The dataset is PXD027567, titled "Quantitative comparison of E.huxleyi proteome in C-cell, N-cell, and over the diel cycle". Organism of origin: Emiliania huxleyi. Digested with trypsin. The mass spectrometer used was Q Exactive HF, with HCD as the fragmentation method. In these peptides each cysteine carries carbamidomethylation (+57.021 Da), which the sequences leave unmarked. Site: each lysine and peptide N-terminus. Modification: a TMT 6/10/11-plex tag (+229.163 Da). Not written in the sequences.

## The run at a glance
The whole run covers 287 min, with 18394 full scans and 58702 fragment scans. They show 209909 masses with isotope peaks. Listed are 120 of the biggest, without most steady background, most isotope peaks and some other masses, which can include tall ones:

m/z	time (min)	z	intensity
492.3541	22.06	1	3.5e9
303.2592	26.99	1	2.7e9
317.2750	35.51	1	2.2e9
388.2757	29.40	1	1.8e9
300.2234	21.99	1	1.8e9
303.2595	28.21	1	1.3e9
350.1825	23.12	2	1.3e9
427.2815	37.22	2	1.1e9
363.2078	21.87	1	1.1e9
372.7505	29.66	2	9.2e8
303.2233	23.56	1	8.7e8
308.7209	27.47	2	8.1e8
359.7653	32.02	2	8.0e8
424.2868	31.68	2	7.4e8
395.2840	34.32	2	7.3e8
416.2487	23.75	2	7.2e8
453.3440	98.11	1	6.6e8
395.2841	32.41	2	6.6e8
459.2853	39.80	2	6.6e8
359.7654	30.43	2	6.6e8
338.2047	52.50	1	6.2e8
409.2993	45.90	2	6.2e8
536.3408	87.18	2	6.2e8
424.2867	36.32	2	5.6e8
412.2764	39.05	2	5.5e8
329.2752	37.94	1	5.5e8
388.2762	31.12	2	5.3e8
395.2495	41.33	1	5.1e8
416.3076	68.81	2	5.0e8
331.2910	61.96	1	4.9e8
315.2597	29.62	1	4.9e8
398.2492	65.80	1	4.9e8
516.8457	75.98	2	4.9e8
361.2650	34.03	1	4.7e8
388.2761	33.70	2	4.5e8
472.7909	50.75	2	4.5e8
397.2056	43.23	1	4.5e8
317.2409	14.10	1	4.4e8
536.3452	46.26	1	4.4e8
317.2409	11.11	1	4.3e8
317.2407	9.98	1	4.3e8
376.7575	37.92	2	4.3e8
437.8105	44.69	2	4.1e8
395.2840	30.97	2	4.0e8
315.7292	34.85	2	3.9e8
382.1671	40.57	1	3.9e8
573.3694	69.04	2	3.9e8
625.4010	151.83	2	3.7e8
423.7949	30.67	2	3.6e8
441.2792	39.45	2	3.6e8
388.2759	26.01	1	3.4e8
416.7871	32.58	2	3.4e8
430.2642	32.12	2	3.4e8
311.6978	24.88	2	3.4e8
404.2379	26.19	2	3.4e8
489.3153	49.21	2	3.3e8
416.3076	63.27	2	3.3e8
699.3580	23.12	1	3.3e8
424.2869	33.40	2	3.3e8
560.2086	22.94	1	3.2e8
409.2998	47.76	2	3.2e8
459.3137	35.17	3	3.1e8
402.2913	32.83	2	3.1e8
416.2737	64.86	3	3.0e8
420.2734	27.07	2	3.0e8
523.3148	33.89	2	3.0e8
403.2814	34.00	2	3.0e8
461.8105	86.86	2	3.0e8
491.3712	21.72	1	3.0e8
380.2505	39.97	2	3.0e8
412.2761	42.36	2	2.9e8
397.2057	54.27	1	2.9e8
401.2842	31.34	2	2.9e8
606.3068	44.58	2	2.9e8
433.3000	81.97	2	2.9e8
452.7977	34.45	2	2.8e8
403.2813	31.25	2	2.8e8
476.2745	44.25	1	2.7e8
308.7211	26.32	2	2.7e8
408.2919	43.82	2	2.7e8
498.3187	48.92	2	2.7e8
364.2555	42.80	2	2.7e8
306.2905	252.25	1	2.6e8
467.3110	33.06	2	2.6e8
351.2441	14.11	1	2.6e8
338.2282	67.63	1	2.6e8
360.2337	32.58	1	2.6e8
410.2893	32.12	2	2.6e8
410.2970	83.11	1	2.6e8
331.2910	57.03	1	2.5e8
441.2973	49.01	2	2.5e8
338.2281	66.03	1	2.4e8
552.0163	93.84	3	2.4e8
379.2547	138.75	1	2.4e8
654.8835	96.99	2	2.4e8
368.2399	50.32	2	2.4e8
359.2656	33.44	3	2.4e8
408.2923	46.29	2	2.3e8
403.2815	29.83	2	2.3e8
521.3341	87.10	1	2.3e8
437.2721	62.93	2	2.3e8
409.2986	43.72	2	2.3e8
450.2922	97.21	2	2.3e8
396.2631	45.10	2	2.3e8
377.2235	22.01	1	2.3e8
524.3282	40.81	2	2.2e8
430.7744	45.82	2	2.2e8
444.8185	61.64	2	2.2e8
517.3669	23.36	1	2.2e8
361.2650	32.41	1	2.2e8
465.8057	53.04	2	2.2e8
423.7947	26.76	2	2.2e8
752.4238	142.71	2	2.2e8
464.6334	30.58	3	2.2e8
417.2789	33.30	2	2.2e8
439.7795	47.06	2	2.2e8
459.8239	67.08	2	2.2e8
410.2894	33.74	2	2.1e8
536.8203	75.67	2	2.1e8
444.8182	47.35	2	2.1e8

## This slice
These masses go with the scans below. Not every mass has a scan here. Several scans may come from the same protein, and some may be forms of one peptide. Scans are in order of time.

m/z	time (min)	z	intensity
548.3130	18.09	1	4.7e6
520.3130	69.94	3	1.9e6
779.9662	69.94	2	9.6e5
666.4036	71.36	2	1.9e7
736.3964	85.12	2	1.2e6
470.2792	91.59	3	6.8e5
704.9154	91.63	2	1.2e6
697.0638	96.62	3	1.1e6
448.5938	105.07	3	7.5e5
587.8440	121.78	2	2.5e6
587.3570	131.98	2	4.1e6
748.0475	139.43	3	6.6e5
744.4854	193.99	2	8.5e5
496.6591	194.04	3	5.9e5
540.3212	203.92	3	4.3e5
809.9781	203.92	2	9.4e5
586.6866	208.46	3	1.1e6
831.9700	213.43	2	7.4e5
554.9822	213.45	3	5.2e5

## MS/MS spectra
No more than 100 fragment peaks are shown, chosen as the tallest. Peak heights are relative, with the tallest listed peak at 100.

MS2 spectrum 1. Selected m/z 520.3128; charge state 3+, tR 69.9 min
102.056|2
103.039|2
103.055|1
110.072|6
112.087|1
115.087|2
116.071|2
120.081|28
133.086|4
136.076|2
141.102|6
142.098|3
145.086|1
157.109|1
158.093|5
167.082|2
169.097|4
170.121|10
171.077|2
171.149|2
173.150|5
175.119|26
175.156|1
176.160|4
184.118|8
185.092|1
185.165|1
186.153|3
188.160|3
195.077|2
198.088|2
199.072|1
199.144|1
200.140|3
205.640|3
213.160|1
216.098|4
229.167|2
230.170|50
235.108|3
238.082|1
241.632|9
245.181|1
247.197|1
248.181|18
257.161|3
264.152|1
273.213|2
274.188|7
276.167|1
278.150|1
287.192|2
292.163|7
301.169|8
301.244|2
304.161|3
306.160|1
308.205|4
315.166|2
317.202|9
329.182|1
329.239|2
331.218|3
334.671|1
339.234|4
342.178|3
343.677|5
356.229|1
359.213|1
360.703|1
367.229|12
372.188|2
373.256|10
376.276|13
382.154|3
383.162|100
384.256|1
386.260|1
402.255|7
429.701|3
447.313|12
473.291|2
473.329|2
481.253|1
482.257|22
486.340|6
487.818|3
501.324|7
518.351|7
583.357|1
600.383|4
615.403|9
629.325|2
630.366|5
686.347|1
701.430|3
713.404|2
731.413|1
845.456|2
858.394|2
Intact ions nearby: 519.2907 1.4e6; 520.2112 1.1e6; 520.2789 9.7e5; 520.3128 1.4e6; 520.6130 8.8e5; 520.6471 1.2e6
Putative peptide: TAVETNVPAAK
Confidence: 90%
From: Nucleolar protein 56 (EMIHUDRAFT_434886, R1CXI3)
Fragment assignments: 376.276 is y1; 447.313 is y2; 518.351 is y3; 615.403 is y4; 308.205 is y4^2+; 331.218 is b1; 402.255 is b2; 501.324 is b3; 630.366 is b4; 731.413 is b5; 845.456 is b6; 713.404 is b5-H2O; 473.329 is a3; 102.056 is immonium E; 230.170 is whole tag

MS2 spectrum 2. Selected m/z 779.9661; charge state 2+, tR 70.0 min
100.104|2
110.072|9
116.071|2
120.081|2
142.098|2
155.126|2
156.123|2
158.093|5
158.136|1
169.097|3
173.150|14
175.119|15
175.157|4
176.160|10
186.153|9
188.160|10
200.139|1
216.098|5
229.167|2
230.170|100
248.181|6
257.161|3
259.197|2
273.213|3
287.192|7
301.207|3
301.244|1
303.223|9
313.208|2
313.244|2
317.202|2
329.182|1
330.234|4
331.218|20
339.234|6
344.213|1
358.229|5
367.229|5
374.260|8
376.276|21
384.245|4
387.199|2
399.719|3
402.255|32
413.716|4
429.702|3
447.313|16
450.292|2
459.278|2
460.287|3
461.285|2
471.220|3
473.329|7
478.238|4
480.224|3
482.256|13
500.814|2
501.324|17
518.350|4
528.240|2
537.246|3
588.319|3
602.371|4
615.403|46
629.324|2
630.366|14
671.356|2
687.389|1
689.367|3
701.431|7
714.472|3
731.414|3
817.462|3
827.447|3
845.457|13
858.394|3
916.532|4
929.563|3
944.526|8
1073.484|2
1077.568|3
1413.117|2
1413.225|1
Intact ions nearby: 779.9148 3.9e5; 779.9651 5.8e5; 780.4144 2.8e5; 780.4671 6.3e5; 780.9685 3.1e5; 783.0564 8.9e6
Same neutral mass as scan 1, at another charge and at about the same time. The peaks in common include scan 1's b3, b4, b5, b6, y1, y2, y3 and y4.
Putative peptide: TAVETNVPAAK
Confidence: 99%
From: Nucleolar protein 56 (EMIHUDRAFT_434886, R1CXI3)
Fragment assignments: 376.276 is y1; 447.313 is y2; 518.350 is y3; 615.403 is y4; 714.472 is y5; 929.563 is y7; 331.218 is b1; 402.255 is b2; 501.324 is b3; 630.366 is b4; 731.414 is b5; 845.457 is b6; 944.526 is b7; 384.245 is b2-H2O; 827.447 is b6-H2O; 303.223 is a1; 374.260 is a2; 473.329 is a3; 602.371 is a4; 817.462 is a6; 916.532 is a7; 169.097 is internal PA; 216.098 is internal TN; 230.170 is whole tag

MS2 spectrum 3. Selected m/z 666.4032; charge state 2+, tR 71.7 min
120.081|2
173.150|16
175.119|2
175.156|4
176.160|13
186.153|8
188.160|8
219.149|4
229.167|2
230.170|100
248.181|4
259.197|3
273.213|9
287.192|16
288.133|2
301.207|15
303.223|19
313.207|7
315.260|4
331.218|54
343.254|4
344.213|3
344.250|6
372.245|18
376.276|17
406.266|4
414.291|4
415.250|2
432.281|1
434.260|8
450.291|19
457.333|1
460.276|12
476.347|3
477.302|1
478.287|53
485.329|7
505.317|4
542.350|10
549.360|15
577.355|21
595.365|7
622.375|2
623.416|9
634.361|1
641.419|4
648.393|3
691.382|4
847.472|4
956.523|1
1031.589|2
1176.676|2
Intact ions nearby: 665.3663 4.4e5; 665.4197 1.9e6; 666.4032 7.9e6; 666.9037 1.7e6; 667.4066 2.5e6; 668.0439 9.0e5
Putative peptide: AALGVGEEK
Confidence: 99%
From: Nucleolar protein 56 (EMIHUDRAFT_434886, R1CXI3)
Fragment assignments: 376.276 is y1; 505.317 is y2; 634.361 is y3; 691.382 is y4; 847.472 is y6; 1031.589 is y8; 301.207 is b1; 372.245 is b2; 485.329 is b3; 542.350 is b4; 641.419 is b5; 956.523 is b8; 273.213 is a1; 344.250 is a2; 457.333 is a3; 230.170 is whole tag

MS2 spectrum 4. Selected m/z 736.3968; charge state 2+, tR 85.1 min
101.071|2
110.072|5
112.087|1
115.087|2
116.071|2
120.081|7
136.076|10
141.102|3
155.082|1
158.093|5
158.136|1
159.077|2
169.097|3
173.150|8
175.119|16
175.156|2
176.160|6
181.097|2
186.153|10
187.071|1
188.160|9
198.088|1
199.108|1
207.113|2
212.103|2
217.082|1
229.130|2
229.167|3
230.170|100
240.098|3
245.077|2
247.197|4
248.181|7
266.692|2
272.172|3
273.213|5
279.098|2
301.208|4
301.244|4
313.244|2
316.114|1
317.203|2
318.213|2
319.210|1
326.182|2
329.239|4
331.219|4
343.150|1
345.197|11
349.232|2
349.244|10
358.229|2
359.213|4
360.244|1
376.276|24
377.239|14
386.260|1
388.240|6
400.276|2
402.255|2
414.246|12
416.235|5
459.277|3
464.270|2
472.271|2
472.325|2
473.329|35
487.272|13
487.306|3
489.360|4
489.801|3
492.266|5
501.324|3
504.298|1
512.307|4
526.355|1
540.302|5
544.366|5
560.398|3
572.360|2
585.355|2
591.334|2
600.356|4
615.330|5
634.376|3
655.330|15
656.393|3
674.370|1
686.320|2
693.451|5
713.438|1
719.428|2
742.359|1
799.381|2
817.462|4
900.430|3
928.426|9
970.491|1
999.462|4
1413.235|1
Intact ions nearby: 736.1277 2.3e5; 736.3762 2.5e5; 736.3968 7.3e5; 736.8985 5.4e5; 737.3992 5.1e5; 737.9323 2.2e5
Putative peptide: FYDSGEAPK
Confidence: 99%
From: Nucleolar protein 56 (EMIHUDRAFT_434886, R1CXI3)
Fragment assignments: 376.276 is y1; 473.329 is y2; 544.366 is y3; 817.462 is y6; 377.239 is b1; 540.302 is b2; 655.330 is b3; 742.359 is b4; 799.381 is b5; 928.426 is b6; 999.462 is b7; 526.355 is y3-H2O; 349.244 is a1; 512.307 is a2; 900.430 is a6; 120.081 is immonium F; 136.076 is immonium Y; 230.170 is whole tag

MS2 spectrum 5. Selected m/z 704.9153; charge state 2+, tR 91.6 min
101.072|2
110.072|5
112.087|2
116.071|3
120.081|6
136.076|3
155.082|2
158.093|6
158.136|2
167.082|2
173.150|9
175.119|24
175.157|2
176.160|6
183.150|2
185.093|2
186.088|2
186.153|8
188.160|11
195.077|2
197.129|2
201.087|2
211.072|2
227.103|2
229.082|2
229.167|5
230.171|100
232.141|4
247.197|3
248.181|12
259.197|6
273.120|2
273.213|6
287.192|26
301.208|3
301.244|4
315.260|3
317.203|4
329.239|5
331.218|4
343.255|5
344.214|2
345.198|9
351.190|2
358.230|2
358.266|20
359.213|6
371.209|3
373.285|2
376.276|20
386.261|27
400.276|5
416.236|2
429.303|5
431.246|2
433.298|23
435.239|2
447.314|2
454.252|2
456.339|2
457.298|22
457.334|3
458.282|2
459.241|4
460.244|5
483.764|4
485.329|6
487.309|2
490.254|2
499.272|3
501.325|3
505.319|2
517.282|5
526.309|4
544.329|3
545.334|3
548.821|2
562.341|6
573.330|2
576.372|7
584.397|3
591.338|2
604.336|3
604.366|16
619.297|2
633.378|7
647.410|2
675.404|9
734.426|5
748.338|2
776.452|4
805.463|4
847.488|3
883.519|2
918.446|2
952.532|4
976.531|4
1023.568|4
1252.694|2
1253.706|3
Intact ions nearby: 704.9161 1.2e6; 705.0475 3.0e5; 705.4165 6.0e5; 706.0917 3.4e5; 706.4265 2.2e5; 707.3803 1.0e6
Putative peptide: GVAFATAEGK
Confidence: 99%
From: tRNA-binding domain-containing protein (EMIHUDRAFT_352479, R1CLW3)
Fragment assignments: 376.276 is y1; 433.298 is y2; 562.341 is y3; 633.378 is y4; 734.426 is y5; 805.463 is y6; 952.532 is y7; 1023.568 is y8; 287.192 is b1; 386.261 is b2; 457.298 is b3; 604.366 is b4; 675.404 is b5; 776.452 is b6; 847.488 is b7; 976.531 is b8; 544.329 is y3-H2O; 259.197 is a1; 358.266 is a2; 429.303 is a3; 576.372 is a4; 647.410 is a5; 120.081 is immonium F; 230.171 is whole tag

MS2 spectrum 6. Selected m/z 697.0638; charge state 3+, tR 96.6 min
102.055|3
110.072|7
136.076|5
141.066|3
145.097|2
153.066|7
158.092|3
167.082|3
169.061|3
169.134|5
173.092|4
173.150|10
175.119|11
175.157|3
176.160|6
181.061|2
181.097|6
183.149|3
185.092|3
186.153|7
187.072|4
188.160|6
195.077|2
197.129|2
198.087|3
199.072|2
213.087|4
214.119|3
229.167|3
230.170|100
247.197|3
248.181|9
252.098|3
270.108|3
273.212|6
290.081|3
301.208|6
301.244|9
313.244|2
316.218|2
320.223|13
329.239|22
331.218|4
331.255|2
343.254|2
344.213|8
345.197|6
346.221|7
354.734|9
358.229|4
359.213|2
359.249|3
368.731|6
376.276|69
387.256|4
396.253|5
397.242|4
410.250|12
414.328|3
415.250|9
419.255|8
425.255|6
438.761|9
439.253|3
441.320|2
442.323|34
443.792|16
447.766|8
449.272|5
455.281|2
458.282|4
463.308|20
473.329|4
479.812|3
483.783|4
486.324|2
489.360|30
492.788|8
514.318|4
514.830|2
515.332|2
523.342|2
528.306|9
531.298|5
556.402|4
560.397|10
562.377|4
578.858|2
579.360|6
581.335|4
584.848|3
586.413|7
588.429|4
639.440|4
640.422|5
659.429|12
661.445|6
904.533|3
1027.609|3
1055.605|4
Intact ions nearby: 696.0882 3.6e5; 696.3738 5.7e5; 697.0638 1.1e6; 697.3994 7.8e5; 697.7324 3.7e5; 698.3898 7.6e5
Putative peptide: unknown

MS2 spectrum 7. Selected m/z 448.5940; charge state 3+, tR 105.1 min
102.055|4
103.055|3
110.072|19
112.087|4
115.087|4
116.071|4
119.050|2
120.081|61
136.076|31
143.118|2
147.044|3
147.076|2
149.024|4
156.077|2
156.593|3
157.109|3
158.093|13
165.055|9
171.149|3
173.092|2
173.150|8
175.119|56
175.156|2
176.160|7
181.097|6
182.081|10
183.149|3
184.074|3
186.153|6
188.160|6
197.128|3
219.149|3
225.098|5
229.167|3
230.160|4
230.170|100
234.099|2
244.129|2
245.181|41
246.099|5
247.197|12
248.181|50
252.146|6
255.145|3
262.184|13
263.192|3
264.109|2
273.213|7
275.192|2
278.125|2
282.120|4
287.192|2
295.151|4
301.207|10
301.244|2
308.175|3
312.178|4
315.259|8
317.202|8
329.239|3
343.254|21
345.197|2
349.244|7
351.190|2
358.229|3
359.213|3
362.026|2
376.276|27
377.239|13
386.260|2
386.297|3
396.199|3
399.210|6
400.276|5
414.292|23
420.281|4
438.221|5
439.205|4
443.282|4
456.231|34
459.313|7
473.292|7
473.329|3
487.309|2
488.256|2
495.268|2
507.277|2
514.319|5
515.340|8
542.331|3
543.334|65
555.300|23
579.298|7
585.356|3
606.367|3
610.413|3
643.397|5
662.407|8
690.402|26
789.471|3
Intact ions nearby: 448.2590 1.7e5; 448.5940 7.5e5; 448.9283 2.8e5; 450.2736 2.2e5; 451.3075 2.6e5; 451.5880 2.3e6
Putative peptide: LAEFVVGSHR
Confidence: 99%
From: DNA replication licensing factor MCM2 (EMIHUDRAFT_62542, R1E153)
Fragment assignments: 175.119 is y1; 312.178 is y2; 156.593 is y2^2+; 399.210 is y3; 456.231 is y4; 555.300 is y5; 343.254 is b1; 414.292 is b2; 543.334 is b3; 690.402 is b4; 789.471 is b5; 157.109 is y1-H2O; 158.093 is y1-NH3; 295.151 is y2-NH3; 438.221 is y4-H2O; 439.205 is y4-NH3; 315.259 is a1; 386.297 is a2; 515.340 is a3; 662.407 is a4; 225.098 is internal SH; 244.129 is internal VGS; 264.109 is internal GSH-H2O; 282.120 is internal GSH; 102.055 is immonium E; 110.072 is immonium H; 112.087 is immonium R-NH3; 120.081 is immonium F; 230.170 is whole tag

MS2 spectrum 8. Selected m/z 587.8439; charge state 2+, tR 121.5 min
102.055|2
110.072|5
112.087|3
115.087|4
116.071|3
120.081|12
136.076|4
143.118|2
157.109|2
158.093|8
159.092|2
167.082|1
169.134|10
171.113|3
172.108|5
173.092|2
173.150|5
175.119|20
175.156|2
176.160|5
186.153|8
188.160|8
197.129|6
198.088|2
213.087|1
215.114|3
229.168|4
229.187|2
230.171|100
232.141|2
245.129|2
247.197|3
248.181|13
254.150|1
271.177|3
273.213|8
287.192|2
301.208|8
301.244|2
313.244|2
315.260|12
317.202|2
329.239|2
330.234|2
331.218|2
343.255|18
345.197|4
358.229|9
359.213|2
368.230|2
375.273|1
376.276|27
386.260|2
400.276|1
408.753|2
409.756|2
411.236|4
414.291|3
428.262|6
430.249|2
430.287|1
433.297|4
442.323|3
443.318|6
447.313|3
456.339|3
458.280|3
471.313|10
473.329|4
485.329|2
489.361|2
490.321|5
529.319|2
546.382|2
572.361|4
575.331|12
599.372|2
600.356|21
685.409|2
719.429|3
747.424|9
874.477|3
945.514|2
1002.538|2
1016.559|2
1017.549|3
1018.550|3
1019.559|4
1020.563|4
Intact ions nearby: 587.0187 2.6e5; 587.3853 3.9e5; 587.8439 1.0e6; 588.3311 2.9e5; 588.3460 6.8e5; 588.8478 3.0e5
Putative peptide: unknown

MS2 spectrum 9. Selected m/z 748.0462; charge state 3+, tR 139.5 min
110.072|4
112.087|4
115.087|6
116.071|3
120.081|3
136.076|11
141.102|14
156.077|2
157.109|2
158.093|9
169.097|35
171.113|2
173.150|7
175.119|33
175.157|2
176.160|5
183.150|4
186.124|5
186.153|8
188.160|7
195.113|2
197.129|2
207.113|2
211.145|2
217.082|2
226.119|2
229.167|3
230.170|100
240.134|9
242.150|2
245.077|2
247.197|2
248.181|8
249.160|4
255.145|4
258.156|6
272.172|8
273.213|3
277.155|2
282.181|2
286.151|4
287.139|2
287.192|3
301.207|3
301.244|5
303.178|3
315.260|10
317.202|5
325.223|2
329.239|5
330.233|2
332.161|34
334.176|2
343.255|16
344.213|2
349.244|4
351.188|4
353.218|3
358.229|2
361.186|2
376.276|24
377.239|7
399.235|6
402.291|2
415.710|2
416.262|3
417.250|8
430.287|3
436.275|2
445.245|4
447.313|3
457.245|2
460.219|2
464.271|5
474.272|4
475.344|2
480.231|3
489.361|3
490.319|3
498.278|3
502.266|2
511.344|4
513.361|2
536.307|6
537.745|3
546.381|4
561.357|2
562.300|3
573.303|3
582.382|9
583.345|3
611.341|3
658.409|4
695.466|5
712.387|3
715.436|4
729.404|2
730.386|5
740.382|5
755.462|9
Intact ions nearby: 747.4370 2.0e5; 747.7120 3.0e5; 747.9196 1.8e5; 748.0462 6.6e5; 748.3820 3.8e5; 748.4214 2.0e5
Putative peptide: LPAALLDEDDEEGESRPR with an M+1 precursor
Confidence: 99%
From: DNA replication licensing factor MCM2 (EMIHUDRAFT_62542, R1E153)
Fragment assignments: 175.119 is y1; 272.172 is y2; 258.156 is y4^2+; 351.188 is y6^2+; 415.710 is y7^2+; 480.231 is y8^2+; 537.745 is y9^2+; 343.255 is b1; 511.344 is b3; 582.382 is b4; 695.466 is b5; 157.109 is y1-H2O; 158.093 is y1-NH3; 255.145 is y2-NH3; 498.278 is y4-NH3; 315.260 is a1; 112.087 is immonium R-NH3; 230.170 is whole tag

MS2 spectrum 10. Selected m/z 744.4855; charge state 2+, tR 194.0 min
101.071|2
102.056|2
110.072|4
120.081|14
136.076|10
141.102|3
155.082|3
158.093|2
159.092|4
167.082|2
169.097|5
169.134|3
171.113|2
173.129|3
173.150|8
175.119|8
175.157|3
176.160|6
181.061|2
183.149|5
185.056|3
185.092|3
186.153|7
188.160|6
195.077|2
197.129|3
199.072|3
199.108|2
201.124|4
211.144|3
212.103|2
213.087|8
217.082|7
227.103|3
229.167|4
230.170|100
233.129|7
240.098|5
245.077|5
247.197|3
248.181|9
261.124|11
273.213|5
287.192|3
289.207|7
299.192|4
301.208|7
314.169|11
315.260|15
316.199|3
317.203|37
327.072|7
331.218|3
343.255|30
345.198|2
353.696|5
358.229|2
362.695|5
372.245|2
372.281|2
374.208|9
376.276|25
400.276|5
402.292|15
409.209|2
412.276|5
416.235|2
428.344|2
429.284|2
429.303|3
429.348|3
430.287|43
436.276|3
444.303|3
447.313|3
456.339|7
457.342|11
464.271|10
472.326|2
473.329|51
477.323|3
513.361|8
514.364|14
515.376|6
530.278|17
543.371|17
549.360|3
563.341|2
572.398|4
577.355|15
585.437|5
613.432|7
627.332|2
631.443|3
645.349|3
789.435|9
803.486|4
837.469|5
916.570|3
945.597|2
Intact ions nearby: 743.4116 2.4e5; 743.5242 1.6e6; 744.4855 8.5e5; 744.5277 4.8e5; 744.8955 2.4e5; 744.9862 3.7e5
Putative peptide: SLLPYIVPK
Confidence: 99%
From: Riboflavin synthase (EMIHUDRAFT_430591, R1E433)
Fragment assignments: 376.276 is y1; 473.329 is y2; 572.398 is y3; 945.597 is y6; 317.203 is b1; 430.287 is b2; 543.371 is b3; 803.486 is b5; 916.570 is b6; 412.276 is b2-H2O; 289.207 is a1; 402.292 is a2; 515.376 is a3; 374.208 is internal LPY; 136.076 is immonium Y; 230.170 is whole tag

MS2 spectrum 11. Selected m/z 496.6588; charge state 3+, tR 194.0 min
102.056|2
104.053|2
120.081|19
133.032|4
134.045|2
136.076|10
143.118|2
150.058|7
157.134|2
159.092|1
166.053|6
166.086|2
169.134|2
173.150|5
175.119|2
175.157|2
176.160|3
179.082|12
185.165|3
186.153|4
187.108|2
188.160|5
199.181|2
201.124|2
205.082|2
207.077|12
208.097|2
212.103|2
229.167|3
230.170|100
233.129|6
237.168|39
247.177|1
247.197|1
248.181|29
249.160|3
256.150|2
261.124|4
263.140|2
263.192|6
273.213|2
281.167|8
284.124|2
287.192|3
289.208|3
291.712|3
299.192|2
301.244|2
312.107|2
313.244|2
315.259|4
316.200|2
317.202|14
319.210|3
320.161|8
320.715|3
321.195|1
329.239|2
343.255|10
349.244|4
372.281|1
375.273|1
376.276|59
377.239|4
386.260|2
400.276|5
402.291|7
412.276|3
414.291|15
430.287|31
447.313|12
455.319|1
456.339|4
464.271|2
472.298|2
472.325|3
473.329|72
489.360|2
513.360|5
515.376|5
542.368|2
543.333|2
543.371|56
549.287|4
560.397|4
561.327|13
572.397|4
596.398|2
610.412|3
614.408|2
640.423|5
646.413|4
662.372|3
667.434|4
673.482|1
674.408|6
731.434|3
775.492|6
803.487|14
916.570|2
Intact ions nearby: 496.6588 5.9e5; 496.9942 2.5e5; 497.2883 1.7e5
Same neutral mass as scan 10, in a different charge state and at about the same time. Recurring here: scan 10's b1, b2, b3, b5, b6, y1, y2 and y3.
Putative peptide: SLLPYIVPK
Confidence: 99%
From: Riboflavin synthase (EMIHUDRAFT_430591, R1E433)
Fragment assignments: 376.276 is y1; 473.329 is y2; 237.168 is y2^2+; 572.397 is y3; 317.202 is b1; 430.287 is b2; 543.371 is b3; 640.423 is b4; 803.487 is b5; 916.570 is b6; 455.319 is y2-H2O; 412.276 is b2-H2O; 289.208 is a1; 402.291 is a2; 515.376 is a3; 775.492 is a5; 233.129 is internal PY-CO; 261.124 is internal PY; 136.076 is immonium Y; 230.170 is whole tag

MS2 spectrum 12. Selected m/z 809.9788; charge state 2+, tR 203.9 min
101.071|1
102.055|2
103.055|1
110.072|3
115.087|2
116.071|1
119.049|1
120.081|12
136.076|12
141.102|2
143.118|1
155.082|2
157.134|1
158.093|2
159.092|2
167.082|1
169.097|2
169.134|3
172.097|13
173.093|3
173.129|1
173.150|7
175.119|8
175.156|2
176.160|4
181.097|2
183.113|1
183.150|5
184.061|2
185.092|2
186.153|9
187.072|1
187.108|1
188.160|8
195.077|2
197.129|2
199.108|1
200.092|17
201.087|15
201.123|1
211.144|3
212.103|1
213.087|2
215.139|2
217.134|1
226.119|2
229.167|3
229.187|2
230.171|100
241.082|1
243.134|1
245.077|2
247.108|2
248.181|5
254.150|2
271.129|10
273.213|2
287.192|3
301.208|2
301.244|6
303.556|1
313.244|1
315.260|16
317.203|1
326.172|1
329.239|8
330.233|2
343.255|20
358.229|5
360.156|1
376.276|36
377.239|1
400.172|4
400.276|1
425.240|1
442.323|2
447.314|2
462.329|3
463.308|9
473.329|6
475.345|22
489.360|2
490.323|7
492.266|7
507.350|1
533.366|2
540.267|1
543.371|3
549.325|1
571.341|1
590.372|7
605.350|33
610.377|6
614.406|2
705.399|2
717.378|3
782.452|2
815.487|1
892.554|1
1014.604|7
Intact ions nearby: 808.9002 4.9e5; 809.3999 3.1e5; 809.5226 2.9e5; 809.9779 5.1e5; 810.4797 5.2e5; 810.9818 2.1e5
Putative peptide: LFDPLVDDVK
Confidence: 99%
From: DNA polymerase (POLD1-1, R1E3G9)
Fragment assignments: 376.276 is y1; 475.345 is y2; 590.372 is y3; 705.399 is y4; 1014.604 is y7; 343.255 is b1; 490.323 is b2; 605.350 is b3; 815.487 is b5; 315.260 is a1; 462.329 is a2; 326.172 is internal DPL; 360.156 is internal FDP; 425.240 is internal DPLV; 540.267 is internal PLVDD; 120.081 is immonium F; 230.171 is whole tag

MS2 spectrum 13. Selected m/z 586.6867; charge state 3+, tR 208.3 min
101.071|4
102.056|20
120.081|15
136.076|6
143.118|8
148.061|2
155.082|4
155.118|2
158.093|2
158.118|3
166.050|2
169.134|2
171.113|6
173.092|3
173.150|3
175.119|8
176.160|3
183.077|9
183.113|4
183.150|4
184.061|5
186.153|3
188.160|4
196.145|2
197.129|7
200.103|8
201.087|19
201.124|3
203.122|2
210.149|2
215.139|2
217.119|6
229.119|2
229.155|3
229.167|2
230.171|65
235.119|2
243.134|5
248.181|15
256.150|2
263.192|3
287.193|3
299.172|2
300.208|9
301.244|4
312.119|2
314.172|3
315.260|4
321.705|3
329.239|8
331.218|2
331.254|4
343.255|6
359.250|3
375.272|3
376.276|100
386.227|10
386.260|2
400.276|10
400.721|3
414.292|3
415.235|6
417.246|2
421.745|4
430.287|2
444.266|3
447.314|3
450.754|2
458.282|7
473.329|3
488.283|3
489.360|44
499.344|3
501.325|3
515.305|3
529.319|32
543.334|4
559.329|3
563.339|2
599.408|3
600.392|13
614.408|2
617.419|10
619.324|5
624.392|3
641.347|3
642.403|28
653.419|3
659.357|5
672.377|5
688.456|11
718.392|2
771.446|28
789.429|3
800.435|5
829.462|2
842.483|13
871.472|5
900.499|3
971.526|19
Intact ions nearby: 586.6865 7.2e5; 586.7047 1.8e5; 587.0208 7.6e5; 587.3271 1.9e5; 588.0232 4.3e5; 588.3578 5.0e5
Putative peptide: VAELEAEVAQLK
Confidence: 99%
From: Riboflavin synthase (EMIHUDRAFT_430591, R1E433)
Fragment assignments: 376.276 is y1; 489.360 is y2; 617.419 is y3; 688.456 is y4; 329.239 is b1; 400.276 is b2; 529.319 is b3; 642.403 is b4; 771.446 is b5; 842.483 is b6; 971.526 is b7; 359.250 is y1-NH3; 599.408 is y3-H2O; 600.392 is y3-NH3; 624.392 is b4-H2O; 301.244 is a1; 501.325 is a3; 614.408 is a4; 143.118 is internal VA-CO; 171.113 is internal VA; 173.092 is internal AE-CO; 183.077 is internal AE-H2O; 200.103 is internal AQ; 201.087 is internal AE; 201.124 is internal EV-CO; 215.139 is internal EL-CO; 229.119 is internal EV; 243.134 is internal EL; 299.172 is internal VAQ; 314.172 is internal AEL; 101.071 is immonium Q; 102.056 is immonium E; 230.171 is whole tag

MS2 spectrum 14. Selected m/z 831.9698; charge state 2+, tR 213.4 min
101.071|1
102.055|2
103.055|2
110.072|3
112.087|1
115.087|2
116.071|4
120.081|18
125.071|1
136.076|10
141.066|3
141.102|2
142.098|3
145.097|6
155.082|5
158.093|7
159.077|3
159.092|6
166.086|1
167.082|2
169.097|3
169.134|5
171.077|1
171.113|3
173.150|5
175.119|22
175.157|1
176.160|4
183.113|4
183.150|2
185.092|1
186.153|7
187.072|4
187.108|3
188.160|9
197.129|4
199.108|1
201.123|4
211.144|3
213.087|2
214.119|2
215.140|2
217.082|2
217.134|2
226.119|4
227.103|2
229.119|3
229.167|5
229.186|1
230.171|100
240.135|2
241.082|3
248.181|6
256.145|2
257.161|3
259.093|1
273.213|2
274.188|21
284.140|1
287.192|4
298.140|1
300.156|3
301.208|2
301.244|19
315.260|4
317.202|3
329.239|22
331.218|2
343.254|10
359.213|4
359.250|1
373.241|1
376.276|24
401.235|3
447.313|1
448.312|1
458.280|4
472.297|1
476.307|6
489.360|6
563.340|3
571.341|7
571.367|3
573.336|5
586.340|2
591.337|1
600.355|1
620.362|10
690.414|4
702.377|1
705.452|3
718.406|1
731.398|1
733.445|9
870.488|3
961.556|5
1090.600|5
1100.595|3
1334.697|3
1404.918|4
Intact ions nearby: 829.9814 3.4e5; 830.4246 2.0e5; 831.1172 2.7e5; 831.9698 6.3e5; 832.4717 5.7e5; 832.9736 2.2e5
Putative peptide: VFSGIVEEIGEVR
Confidence: 99%
From: Riboflavin synthase (EMIHUDRAFT_430591, R1E433)
Fragment assignments: 175.119 is y1; 274.188 is y2; 573.336 is y5; 702.377 is y6; 1100.595 is y10; 1334.697 is y12; 329.239 is b1; 476.307 is b2; 563.340 is b3; 620.362 is b4; 733.445 is b5; 961.556 is b7; 1090.600 is b8; 158.093 is y1-NH3; 257.161 is y2-NH3; 301.244 is a1; 448.312 is a2; 705.452 is a5; 300.156 is internal EIG; 102.055 is immonium E; 112.087 is immonium R-NH3; 120.081 is immonium F; 230.171 is whole tag

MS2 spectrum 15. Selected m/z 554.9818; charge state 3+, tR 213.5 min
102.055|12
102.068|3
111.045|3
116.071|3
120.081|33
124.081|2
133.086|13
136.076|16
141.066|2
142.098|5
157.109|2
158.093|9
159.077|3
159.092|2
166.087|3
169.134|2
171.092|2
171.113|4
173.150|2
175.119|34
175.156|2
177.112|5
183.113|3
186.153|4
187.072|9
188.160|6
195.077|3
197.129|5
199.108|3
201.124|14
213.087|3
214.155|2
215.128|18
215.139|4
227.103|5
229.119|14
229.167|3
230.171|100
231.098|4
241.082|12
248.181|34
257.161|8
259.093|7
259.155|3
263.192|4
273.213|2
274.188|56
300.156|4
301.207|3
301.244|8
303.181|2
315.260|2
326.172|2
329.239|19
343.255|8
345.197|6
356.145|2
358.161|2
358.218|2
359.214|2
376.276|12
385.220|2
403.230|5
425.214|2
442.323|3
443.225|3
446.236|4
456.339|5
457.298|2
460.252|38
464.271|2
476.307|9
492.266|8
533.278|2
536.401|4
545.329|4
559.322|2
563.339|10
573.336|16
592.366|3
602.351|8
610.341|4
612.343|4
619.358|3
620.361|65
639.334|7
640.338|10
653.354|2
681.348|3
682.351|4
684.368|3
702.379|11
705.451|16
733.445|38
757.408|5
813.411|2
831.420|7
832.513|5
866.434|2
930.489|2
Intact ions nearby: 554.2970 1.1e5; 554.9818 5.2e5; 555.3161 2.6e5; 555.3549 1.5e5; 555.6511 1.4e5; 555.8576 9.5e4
Same neutral mass as scan 14, at another charge and at about the same time. Shared peaks include scan 14's b2, b3, b4, b5, y1, y2, y5 and y6.
Putative peptide: VFSGIVEEIGEVR
Confidence: 99%
From: Riboflavin synthase (EMIHUDRAFT_430591, R1E433)
Fragment assignments: 175.119 is y1; 274.188 is y2; 403.230 is y3; 460.252 is y4; 573.336 is y5; 702.379 is y6; 831.420 is y7; 930.489 is y8; 329.239 is b1; 476.307 is b2; 563.339 is b3; 620.361 is b4; 733.445 is b5; 832.513 is b6; 157.109 is y1-H2O; 158.093 is y1-NH3; 257.161 is y2-NH3; 385.220 is y3-H2O; 443.225 is y4-NH3; 684.368 is y6-H2O; 813.411 is y7-H2O; 545.329 is b3-H2O; 602.351 is b4-H2O; 301.244 is a1; 592.366 is a4; 705.451 is a5; 159.077 is internal GE-CO; 171.113 is internal GI; 187.072 is internal GE; 201.124 is internal VE-CO; 229.119 is internal VE; 231.098 is internal EE-CO; 241.082 is internal EE-H2O; 259.093 is internal EE; 300.156 is internal EIG; 358.161 is internal VEE; 102.055 is immonium E; 120.081 is immonium F; 230.171 is whole tag

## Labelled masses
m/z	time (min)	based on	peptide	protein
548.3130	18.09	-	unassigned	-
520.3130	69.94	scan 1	TAVETNVPAAK	Nucleolar protein 56 (R1CXI3)
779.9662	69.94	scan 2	TAVETNVPAAK	Nucleolar protein 56 (R1CXI3)
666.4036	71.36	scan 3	AALGVGEEK	Nucleolar protein 56 (R1CXI3)
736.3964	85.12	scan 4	FYDSGEAPK	Nucleolar protein 56 (R1CXI3)
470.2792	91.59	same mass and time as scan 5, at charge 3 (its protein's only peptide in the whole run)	GVAFATAEGK	tRNA-binding domain-containing protein (R1CLW3) (rests on one peptide)
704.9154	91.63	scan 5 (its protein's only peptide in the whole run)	GVAFATAEGK	tRNA-binding domain-containing protein (R1CLW3) (rests on one peptide)
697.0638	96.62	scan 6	unassigned	-
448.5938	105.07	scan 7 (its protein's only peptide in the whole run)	LAEFVVGSHR	DNA replication licensing factor MCM2 (R1E153) (rests on one peptide)
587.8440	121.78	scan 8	unassigned	-
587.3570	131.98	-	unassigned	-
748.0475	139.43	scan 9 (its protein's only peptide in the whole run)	LPAALLDEDDEEGESRPR with an M+1 precursor	DNA replication licensing factor MCM2 (R1E153) (rests on one peptide)
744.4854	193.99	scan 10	SLLPYIVPK	Riboflavin synthase (R1E433)
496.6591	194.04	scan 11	SLLPYIVPK	Riboflavin synthase (R1E433)
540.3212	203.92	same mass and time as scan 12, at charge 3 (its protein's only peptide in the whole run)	LFDPLVDDVK	POLD1-1 (rests on one peptide)
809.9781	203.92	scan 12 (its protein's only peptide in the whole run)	LFDPLVDDVK	POLD1-1 (rests on one peptide)
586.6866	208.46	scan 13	VAELEAEVAQLK	Riboflavin synthase (R1E433)
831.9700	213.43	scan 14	VFSGIVEEIGEVR	Riboflavin synthase (R1E433)
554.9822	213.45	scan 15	VFSGIVEEIGEVR	Riboflavin synthase (R1E433)

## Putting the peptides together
- Scans 1, 2, 3 and 4: 3 peptides of Nucleolar protein 56 (EMIHUDRAFT_434886, R1CXI3). These scans cover residues 79-89, 96-104 and 412-420 of its 476 residues.
- Scans 7 and 9: 2 peptides of DNA replication licensing factor MCM2 (EMIHUDRAFT_62542, R1E153). These scans cover residues 124-141 and 668-677 of its 815 residues.
- Scans 10, 11, 13, 14 and 15: 3 peptides of Riboflavin synthase (EMIHUDRAFT_430591, R1E433). These scans cover residues 42-54, 183-191 and 258-269 of its 272 residues.